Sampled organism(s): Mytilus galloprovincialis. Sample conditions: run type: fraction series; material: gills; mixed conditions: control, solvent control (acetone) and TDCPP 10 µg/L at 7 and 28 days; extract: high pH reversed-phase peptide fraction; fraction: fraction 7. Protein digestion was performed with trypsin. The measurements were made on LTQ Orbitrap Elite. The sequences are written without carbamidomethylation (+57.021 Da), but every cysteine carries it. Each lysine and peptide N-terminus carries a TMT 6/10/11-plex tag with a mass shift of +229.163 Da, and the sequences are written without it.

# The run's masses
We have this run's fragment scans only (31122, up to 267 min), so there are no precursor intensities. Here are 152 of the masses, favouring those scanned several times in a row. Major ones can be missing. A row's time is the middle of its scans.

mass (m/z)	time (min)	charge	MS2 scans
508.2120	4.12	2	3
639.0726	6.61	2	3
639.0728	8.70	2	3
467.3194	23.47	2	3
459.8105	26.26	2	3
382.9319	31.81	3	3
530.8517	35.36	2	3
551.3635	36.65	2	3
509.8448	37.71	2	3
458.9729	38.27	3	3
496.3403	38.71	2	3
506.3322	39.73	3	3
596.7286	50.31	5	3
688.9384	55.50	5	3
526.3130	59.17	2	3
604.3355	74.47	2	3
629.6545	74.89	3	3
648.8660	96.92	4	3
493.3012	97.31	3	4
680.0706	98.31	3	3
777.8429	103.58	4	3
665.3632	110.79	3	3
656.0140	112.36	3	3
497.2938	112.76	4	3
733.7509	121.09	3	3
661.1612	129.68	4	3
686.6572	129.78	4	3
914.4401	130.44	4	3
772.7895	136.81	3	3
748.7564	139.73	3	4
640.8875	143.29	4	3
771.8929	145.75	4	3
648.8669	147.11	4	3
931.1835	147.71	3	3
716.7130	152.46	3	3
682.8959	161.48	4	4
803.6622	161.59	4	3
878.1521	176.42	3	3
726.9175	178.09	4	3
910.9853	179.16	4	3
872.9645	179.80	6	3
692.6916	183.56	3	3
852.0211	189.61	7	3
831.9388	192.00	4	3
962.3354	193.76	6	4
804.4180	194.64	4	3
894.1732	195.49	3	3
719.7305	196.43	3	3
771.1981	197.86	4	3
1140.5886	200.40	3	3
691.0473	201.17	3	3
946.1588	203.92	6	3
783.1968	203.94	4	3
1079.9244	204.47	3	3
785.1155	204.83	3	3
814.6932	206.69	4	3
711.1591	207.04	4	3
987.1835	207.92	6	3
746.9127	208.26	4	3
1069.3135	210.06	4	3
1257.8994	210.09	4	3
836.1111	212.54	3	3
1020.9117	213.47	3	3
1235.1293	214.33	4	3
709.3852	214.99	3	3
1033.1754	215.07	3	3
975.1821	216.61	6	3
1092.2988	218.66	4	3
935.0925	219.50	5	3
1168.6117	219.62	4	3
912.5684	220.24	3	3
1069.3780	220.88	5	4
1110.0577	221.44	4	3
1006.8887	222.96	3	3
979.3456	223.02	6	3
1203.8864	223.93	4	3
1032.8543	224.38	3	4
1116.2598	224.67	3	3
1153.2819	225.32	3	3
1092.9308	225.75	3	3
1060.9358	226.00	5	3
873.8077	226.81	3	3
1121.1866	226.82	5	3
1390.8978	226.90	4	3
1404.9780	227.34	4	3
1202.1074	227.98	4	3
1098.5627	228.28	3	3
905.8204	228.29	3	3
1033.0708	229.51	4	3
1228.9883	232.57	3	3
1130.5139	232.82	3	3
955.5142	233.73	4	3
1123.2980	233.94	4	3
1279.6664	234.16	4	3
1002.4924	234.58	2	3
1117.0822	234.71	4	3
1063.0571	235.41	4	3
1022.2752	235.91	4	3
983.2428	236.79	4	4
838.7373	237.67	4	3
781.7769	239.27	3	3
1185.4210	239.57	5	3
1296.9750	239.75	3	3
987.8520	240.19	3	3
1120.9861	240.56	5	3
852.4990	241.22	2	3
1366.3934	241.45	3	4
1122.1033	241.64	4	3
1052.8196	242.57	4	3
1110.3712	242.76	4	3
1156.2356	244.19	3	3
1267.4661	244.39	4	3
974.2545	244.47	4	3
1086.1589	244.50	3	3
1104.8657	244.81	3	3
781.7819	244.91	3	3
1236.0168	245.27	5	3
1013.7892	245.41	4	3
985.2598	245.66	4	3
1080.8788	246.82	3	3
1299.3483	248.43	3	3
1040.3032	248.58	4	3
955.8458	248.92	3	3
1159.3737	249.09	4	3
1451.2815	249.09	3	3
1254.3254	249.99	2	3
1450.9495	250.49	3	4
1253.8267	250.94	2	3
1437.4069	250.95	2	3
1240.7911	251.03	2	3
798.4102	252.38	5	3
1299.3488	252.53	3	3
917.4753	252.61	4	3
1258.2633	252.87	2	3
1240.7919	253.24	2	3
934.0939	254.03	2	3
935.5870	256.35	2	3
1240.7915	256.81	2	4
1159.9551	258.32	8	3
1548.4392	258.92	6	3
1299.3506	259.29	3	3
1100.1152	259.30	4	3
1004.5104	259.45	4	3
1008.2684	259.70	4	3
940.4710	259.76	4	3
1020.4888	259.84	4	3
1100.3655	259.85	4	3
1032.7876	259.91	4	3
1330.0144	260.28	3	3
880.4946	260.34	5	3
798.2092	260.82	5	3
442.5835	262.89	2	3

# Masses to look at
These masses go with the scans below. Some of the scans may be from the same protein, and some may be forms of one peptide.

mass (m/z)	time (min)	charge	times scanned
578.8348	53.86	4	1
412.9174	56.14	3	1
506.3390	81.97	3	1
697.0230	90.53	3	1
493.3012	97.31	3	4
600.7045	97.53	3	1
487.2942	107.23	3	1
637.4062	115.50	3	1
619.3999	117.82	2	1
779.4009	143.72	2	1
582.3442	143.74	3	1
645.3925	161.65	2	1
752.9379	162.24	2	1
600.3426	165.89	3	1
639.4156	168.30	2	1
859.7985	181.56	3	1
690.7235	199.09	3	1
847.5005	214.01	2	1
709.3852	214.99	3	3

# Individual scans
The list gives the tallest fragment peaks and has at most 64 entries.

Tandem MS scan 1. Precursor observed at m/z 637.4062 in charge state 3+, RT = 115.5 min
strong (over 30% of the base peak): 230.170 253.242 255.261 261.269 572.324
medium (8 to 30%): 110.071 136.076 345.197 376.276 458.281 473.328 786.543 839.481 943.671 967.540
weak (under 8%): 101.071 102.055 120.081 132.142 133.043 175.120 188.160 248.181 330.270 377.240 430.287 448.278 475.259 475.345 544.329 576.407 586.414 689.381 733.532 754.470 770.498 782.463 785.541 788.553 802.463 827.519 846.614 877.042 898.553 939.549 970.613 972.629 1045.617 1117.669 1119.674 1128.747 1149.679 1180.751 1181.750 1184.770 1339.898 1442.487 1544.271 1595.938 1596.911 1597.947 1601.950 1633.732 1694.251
Peaks accounted for: 101.071 imm. Q; 230.170 whole tag; 345.197 b(1)+; 376.276 y(1)+; 430.287 a(2)+; 458.281 b(2)+; 544.329 a(3)+; 572.324 b(3)+; 733.532 y(2)+; 754.470 a(5)+; 782.463 b(5)+; 839.481 b(6)+; 846.614 y(3)+; 939.549 a(7)+; 943.671 y(4)+; 967.540 b(7)+; 1128.747 y(6)+
Likeliest peptide: DINPLGQPLKK
Confidence: 99%

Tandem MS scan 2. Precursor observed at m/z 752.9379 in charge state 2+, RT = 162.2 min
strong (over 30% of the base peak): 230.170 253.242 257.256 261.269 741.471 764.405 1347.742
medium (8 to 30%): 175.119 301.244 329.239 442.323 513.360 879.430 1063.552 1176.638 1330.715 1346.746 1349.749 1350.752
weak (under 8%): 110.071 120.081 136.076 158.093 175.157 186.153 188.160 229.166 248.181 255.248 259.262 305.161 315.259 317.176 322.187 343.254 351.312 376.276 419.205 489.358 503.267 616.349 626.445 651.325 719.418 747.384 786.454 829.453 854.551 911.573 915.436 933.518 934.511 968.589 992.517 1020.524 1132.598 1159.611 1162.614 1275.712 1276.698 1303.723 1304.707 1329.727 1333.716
Peaks accounted for: 120.081 imm. F; 158.093 y(1)-NH3+; 175.119 y(1)+; 230.170 whole tag; 301.244 a(1)+; 305.161 y(2)-NH3+; 322.187 y(2)+; 329.239 b(1)+; 419.205 y(3)-NH3+; 442.323 b(2)+; 513.360 b(3)+; 626.445 b(4)+; 651.325 y(6)+; 741.471 b(5)+; 747.384 y(7)-NH3+; 764.405 y(7)+; 854.551 b(6)+; 879.430 y(8)+; 911.573 b(7)+; 968.589 b(8)+; 992.517 y(9)+; 1063.552 y(10)+; 1159.611 y(11)-NH3+; 1176.638 y(11)+
Likeliest peptide: VLALDLGGTNFR
Confidence: 99%

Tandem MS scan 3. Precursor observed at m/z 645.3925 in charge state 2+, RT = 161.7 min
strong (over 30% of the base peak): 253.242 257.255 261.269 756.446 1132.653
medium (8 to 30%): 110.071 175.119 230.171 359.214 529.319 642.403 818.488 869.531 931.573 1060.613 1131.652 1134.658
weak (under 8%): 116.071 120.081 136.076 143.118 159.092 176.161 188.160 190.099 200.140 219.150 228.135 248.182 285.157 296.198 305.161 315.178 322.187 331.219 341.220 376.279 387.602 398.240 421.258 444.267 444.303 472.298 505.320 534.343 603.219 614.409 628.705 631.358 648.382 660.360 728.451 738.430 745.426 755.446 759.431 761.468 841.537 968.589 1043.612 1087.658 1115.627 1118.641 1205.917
Peaks accounted for: 120.081 imm. F; 175.119 y(1)+; 230.171 whole tag; 285.157 int GLN; 305.161 y(2)-NH3+; 322.187 y(2)+; 331.219 a(1)+; 341.220 int LNI; 359.214 b(1)+; 398.240 int LGLN; 421.258 y(3)+; 444.303 a(2)+; 472.298 b(2)+; 529.319 b(3)+; 534.343 y(4)+; 614.409 a(4)+; 631.358 y(5)-NH3+; 642.403 b(4)+; 648.382 y(5)+; 728.451 a(5)+; 738.430 b(5)-H2O+; 756.446 b(5)+; 761.468 y(6)+; 818.488 y(7)+; 841.537 a(6)+; 869.531 b(6)+; 931.573 y(8)+
Likeliest peptide: ELGLNIVFR
Confidence: 99%

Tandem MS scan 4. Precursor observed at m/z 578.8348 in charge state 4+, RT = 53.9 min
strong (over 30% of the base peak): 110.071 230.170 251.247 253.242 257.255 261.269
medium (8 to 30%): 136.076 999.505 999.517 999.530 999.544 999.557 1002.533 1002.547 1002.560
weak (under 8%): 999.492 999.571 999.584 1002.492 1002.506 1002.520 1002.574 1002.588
Peaks accounted for: nothing assigned
Likeliest peptide: unknown

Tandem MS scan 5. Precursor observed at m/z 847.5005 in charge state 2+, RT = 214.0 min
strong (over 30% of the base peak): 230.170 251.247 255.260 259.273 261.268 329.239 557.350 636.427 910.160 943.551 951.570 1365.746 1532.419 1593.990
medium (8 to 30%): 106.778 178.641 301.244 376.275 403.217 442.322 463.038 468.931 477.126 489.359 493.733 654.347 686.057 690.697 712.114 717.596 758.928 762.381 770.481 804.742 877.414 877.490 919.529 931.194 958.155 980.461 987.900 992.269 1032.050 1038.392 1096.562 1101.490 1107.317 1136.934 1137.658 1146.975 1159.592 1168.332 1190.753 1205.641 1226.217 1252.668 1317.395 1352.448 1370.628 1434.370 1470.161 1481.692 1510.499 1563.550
Peaks accounted for: 230.170 whole tag; 301.244 a(1)+; 329.239 b(1)+; 376.275 y(1)+; 442.322 b(2)+; 489.359 y(2)+; 557.350 b(3)+; 636.427 y(3)+; 943.551 b(6)+; 951.570 y(6)+; 1137.658 y(7)+; 1205.641 b(8)+; 1252.668 y(8)+; 1365.746 y(9)+
Likeliest peptide: VIDWSIDFLK
Confidence: 99%

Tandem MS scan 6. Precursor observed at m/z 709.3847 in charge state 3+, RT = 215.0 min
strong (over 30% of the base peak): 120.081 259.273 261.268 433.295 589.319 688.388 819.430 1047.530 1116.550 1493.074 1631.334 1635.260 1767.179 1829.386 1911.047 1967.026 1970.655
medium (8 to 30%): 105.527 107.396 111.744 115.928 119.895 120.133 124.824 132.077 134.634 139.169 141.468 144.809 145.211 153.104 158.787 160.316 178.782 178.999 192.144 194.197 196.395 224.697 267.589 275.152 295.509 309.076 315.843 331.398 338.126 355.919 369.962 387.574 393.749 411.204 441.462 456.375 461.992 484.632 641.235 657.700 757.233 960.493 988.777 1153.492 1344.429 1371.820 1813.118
Peaks accounted for: 120.081 imm. F; 433.295 y(2)+; 589.319 b(3)+; 688.388 b(4)+; 819.430 b(5)+; 1047.530 b(7)+; 1116.550 b(8)-H2O+
Likeliest peptide: IMDVMLDSFNQGLGK
Confidence: 90%

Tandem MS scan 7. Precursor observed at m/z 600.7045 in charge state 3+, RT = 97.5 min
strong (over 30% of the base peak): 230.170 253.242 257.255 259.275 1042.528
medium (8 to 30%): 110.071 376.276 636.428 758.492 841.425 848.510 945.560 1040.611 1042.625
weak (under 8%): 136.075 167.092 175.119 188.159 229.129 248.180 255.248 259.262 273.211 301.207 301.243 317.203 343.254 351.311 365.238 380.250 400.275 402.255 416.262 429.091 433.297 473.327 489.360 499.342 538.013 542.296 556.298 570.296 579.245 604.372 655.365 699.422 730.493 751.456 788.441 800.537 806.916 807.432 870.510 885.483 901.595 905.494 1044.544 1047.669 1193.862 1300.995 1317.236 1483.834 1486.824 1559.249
Peaks accounted for: 230.170 whole tag; 376.276 y(1)+; 489.360 y(2)+; 636.428 y(3)+; 730.493 a(3)+; 751.456 y(4)+; 758.492 b(3)+; 848.510 y(5)+; 945.560 y(6)+
Likeliest peptide: GKNPPPDFLK
Confidence: 99%

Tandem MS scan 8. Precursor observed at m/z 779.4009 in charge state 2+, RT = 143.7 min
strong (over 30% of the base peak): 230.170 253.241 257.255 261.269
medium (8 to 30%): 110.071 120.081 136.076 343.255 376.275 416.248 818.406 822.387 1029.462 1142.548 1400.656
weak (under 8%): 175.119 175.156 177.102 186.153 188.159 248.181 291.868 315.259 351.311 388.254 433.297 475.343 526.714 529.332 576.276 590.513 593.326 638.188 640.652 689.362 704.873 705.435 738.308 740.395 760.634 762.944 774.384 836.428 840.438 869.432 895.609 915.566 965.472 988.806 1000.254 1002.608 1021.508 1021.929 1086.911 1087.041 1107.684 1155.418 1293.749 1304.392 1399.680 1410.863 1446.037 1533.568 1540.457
Peaks accounted for: 120.081 imm. F; 230.170 whole tag; 376.275 y(1)+; 388.254 a(1)+; 416.248 b(1)+; 433.297 y(2)+; 529.332 b(2)+; 593.326 y(3)+; 689.362 b(3)+; 740.395 y(4)+; 818.406 b(4)+; 869.432 y(5)+; 965.472 b(5)+; 1029.462 y(6)+; 1142.548 y(7)+
Likeliest peptide: WICEFCGK
Confidence: 99%

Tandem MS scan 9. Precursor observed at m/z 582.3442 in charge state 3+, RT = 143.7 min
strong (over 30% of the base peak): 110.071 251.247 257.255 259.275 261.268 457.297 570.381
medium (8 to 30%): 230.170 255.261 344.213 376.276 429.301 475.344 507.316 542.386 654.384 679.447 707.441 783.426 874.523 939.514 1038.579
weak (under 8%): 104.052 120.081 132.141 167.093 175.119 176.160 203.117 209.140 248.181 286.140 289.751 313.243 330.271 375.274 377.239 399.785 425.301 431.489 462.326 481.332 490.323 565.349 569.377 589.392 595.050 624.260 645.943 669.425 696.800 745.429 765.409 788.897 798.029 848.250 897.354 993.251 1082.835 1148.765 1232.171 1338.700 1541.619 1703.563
Peaks accounted for: 104.052 imm. M; 110.071 imm. H; 120.081 imm. F; 230.170 whole tag; 286.140 int GVE; 344.213 b(1)+; 376.276 y(1)+; 429.301 a(2)+; 457.297 b(2)+; 507.316 y(2)+; 542.386 a(3)+; 570.381 b(3)+; 654.384 y(3)+; 679.447 a(4)+; 707.441 b(4)+; 765.409 y(4)-H2O+; 783.426 y(4)+; 939.514 y(6)+; 1038.579 y(7)+
Likeliest peptide: NLLHVGVEFMK
Confidence: 99%

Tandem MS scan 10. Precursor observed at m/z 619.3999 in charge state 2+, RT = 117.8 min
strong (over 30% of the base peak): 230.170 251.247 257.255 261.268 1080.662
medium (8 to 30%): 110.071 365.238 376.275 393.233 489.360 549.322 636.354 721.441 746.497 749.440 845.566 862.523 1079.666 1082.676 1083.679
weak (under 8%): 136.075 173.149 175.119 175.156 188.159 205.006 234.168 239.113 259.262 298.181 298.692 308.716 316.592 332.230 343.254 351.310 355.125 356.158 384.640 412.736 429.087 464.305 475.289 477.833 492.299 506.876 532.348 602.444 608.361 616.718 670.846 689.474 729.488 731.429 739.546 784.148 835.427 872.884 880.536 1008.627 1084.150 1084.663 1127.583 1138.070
Peaks accounted for: 136.075 imm. Y; 230.170 whole tag; 365.238 a(1)+; 376.275 y(1)+; 393.233 b(1)+; 464.305 a(2)+; 489.360 y(2)+; 492.299 b(2)+; 549.322 b(3)+; 602.444 y(3)+; 608.361 a(4)+; 636.354 b(4)+; 689.474 y(4)+; 721.441 a(5)+; 731.429 b(5)-H2O+; 746.497 y(5)+; 749.440 b(5)+; 845.566 y(6)+; 862.523 b(6)+
Likeliest peptide: YVGSLIK
Confidence: 98%

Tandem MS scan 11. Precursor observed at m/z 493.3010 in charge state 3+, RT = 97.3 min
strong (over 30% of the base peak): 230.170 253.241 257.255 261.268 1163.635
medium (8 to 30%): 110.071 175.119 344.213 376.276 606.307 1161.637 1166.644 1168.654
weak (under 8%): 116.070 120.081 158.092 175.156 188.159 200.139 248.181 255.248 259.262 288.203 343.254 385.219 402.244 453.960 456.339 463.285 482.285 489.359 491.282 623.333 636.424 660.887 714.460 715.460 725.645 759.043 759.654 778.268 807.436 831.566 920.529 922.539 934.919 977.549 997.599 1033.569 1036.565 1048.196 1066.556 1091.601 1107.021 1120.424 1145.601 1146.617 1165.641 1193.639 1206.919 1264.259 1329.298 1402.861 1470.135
Peaks accounted for: 120.081 imm. F; 158.092 y(1)-NH3+; 175.119 y(1)+; 230.170 whole tag; 288.203 y(2)+; 344.213 b(1)+; 385.219 y(3)-NH3+; 402.244 y(3)+; 463.285 a(2)+; 482.285 b(4)++; 491.282 b(2)+; 606.307 b(3)+
Likeliest peptide: NFDKLNIR
Confidence: 90%

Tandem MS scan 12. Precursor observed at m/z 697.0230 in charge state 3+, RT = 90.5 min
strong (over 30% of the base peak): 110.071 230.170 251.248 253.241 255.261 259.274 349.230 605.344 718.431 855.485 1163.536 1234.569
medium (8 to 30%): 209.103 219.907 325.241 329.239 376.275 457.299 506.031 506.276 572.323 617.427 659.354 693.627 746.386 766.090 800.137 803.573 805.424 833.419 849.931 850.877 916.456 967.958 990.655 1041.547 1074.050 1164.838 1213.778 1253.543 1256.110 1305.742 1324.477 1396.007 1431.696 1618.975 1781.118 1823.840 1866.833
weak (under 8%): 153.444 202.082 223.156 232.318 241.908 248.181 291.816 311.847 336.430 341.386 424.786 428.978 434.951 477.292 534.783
Peaks accounted for: 110.071 imm. H; 209.103 int AH; 230.170 whole tag; 329.239 b(1)+; 457.299 b(2)+; 506.276 y(4)+; 572.323 b(3)+; 605.344 y(5)+; 659.354 b(4)+; 718.431 y(6)+; 746.386 b(5)+; 805.424 a(6)+; 833.419 b(6)+; 855.485 y(7)+; 916.456 b(7)-H2O+; 1041.547 y(9)+; 1163.536 b(9)+; 1234.569 b(10)+
Likeliest peptide: VQDSSSTNDAHLVTMVR
Confidence: 99%

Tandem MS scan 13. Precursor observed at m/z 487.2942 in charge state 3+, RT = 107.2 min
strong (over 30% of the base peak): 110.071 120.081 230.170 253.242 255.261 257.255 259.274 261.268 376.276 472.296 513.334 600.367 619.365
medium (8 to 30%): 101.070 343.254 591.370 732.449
Peaks accounted for: 101.070 imm. Q; 110.071 imm. H; 120.081 imm. F; 230.170 whole tag; 343.254 b(1)+; 376.276 y(1)+; 472.296 b(2)+; 513.334 y(2)+; 591.370 a(3)+; 600.367 y(3)+; 619.365 b(3)+; 732.449 b(4)+
Likeliest peptide: IEFLQSHK
Confidence: 99%

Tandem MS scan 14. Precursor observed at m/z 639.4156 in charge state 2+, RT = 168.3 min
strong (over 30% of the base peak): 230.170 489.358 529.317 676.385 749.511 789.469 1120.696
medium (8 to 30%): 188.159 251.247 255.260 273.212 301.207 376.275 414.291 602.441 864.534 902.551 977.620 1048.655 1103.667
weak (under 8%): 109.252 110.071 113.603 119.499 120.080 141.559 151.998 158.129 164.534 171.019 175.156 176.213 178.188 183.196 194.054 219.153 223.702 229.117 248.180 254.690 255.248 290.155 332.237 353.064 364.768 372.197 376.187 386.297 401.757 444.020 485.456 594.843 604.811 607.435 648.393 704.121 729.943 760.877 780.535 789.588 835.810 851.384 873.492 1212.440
Peaks accounted for: 120.080 imm. F; 229.117 int ID; 230.170 whole tag; 273.212 a(1)+; 301.207 b(1)+; 376.187 int IDF; 376.275 y(1)+; 386.297 a(2)+; 414.291 b(2)+; 489.358 y(2)+; 529.317 b(3)+; 602.441 y(3)+; 648.393 a(4)+; 676.385 b(4)+; 749.511 y(4)+; 789.469 b(5)+; 864.534 y(5)+; 902.551 b(6)+; 977.620 y(6)+
Likeliest peptide: AIDFIIK
Confidence: 40%
Could also be: IADFIIK (25%)
Two adjacent residues could be the other way round.

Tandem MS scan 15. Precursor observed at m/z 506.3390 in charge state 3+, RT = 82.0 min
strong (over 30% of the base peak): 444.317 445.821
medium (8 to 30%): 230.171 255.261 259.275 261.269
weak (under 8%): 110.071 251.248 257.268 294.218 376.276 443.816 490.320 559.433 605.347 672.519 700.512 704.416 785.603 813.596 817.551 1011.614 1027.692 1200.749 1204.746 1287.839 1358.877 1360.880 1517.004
Peaks accounted for: 230.171 whole tag; 294.218 b(1)++; 376.276 y(1)+; 490.320 y(2)+; 559.433 a(1)+; 605.347 y(3)+; 672.519 a(2)+; 700.512 b(2)+; 704.416 y(4)+; 785.603 a(3)+; 813.596 b(3)+; 1027.692 b(5)+; 1517.004 prec+
Likeliest peptide: KLIVDNK
Confidence: 85%
Could also be: KLLVDNK (5%)
Mass alone cannot separate the I and L versions.

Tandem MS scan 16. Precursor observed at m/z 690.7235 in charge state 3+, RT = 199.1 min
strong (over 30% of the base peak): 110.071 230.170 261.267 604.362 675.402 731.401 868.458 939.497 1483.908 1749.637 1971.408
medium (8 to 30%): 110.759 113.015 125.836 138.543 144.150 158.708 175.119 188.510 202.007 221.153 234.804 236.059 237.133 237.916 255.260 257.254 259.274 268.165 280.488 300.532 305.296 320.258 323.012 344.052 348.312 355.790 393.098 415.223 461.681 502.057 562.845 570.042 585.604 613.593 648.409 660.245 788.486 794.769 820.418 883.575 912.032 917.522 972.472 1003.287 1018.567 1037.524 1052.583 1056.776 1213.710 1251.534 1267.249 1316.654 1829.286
Peaks accounted for: 110.071 imm. H; 175.119 y(1)+; 230.170 whole tag; 604.362 b(3)+; 675.402 b(4)+; 731.401 y(6)+; 788.486 b(5)+; 868.458 y(7)+; 917.522 b(6)+; 939.497 y(8)+; 1018.567 b(7)+; 1052.583 y(9)+
Likeliest peptide: VFQAIETLAHVESQLR
Confidence: 99%

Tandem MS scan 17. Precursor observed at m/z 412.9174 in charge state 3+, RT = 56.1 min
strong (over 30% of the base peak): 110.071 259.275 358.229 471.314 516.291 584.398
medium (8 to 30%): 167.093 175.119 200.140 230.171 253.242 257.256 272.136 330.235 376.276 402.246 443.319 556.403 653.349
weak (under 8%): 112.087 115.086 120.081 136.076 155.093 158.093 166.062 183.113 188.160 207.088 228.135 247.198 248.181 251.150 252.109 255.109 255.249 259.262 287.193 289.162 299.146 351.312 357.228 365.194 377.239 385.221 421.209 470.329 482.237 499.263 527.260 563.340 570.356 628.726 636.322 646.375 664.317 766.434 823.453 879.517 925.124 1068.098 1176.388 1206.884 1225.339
Peaks accounted for: 110.071 imm. H; 112.087 imm. R-NH3; 158.093 y(1)-NH3+; 175.119 y(1)+; 200.140 int NI-CO; 228.135 int NI; 230.171 whole tag; 251.150 int LH; 252.109 int HN; 272.136 y(2)-NH3+; 289.162 y(2)+; 330.235 a(1)+; 358.229 b(1)+; 365.194 int LHN; 385.221 y(3)-NH3+; 402.246 y(3)+; 443.319 a(2)+; 471.314 b(2)+; 499.263 y(4)-NH3+; 516.291 y(4)+; 556.403 a(3)+; 584.398 b(3)+; 636.322 y(5)-NH3+; 653.349 y(5)+; 766.434 y(6)+; 879.517 y(7)+
Likeliest peptide: QLLHNINR
Confidence: 99%

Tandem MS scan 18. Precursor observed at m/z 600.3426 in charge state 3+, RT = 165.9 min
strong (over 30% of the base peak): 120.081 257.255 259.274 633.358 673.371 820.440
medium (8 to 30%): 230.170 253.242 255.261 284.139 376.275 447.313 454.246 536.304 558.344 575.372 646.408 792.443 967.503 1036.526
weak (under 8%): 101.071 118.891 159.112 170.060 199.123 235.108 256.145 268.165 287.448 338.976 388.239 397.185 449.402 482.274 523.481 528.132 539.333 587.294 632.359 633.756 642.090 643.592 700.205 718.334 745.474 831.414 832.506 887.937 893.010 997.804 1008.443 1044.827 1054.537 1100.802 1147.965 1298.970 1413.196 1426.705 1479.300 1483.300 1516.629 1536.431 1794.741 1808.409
Peaks accounted for: 101.071 imm. Q; 120.081 imm. F; 230.170 whole tag; 235.108 int FS; 376.275 y(1)+; 388.239 b(2)+; 447.313 y(2)+; 558.344 b(4)+; 575.372 y(3)+; 646.408 y(4)+; 673.371 b(5)+; 745.474 y(5)+; 792.443 a(6)+; 820.440 b(6)+; 832.506 y(6)+; 967.503 b(7)+; 1036.526 b(8)-H2O+; 1054.537 b(8)+
Likeliest peptide: SAGLDFFSVAQAK
Confidence: 99%

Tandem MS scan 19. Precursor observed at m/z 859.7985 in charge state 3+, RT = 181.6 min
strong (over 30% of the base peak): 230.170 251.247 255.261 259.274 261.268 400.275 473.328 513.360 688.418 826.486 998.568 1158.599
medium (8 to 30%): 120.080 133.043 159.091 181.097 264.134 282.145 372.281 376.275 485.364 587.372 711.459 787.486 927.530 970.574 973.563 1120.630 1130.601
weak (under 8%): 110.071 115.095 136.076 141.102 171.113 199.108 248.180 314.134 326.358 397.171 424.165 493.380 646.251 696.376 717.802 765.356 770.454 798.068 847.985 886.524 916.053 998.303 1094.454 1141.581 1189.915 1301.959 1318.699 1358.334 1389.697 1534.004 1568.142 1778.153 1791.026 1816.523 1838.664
Peaks accounted for: 120.080 imm. F; 133.043 imm. C(cam); 159.091 imm. W; 171.113 int PT-CO; 181.097 int PT-H2O; 199.108 int PT; 230.170 whole tag; 314.134 int PTD; 372.281 a(2)+; 376.275 y(1)+; 400.275 b(2)+; 473.328 y(2)+; 485.364 a(3)+; 513.360 b(3)+; 587.372 y(3)+; 646.251 int PTDTAC; 688.418 y(4)+; 711.459 b(5)+; 770.454 y(5)-NH3+; 787.486 y(5)+; 826.486 b(6)+; 927.530 b(7)+; 970.574 a(8)+; 973.563 y(6)+; 998.568 b(8)+; 1120.630 y(7)+; 1130.601 a(9)+; 1158.599 b(9)+
Likeliest peptide: GLIPTDTACPTTFWVTNPK
Confidence: 99%

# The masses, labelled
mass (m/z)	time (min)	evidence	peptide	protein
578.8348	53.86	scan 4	unlabelled	-
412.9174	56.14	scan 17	QLLHNINR	Dynein heavy chain, axonemal (A0A8B6GK18)
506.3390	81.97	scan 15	KLIVDNK	G8 domain-containing protein (A0A8B6BGH7)
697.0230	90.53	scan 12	VQDSSSTNDAHLVTMVR	G8 domain-containing protein (A0A8B6BGH7)
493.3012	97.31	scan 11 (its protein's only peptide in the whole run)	NFDKLNIR	Dyskerin-like domain-containing protein (A0A8B6CMR2) (rests on one peptide)
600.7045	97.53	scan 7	GKNPPPDFLK	Importin subunit alpha (A0A8B6EZB4)
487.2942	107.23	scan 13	IEFLQSHK	Importin subunit alpha (A0A8B6EZB4)
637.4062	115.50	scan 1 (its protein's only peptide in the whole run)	DINPLGQPLKK	Uncharacterized protein (A0A8B6H524) (rests on one peptide)
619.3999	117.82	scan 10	YVGSLIK	Dynein heavy chain, axonemal (A0A8B6GK18)
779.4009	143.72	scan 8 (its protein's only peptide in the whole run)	WICEFCGK	Zinc finger Sec23/Sec24-type domain-containing protein (A0A8B6H2T8) (rests on one peptide)
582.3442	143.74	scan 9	NLLHVGVEFMK	G8 domain-containing protein (A0A8B6BGH7)
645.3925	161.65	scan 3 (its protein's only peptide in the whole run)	ELGLNIVFR	Cellular retinoic acid-binding protein 2 (A0A8B6GYX2) (rests on one peptide)
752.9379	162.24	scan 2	VLALDLGGTNFR	Phosphotransferase (A0A8B6EG96)
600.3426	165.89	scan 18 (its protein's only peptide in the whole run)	SAGLDFFSVAQAK	Ciliary-associated calcium-binding coiled-coil protein 1 (A0A8B6GRP7) (rests on one peptide)
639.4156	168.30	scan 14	AIDFIIK (only a guess)	-
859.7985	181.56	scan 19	GLIPTDTACPTTFWVTNPK	G8 domain-containing protein (A0A8B6BGH7)
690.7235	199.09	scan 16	VFQAIETLAHVESQLR	G8 domain-containing protein (A0A8B6BGH7)
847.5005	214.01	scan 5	VIDWSIDFLK	Dynein heavy chain, axonemal (A0A8B6GK18)
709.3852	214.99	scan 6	IMDVMLDSFNQGLGK	Phosphotransferase (A0A8B6EG96)

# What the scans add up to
- Scans 2 and 6: 2 peptides of Phosphotransferase (MGAL_10B064361, A0A8B6EG96). These scans cover residues 60-74 and 101-112 of its 500 residues.
- Scans 5, 10 and 17: 3 peptides of Dynein heavy chain, axonemal (MGAL_10B040134, A0A8B6GK18). These scans cover residues 481-488, 3408-3417 and 3545-3551 of its 5247 residues.
- Scans 7 and 13: 2 peptides of Importin subunit alpha (MGAL_10B011158, A0A8B6EZB4). These scans cover residues 237-246 and 475-482 of its 532 residues.
- Scans 9, 12, 15, 16 and 19: 5 peptides of G8 domain-containing protein (MGAL_10B015038, A0A8B6BGH7). These scans cover residues 224-230, 237-252, 526-544, 734-744 and 873-889 of its 1107 residues.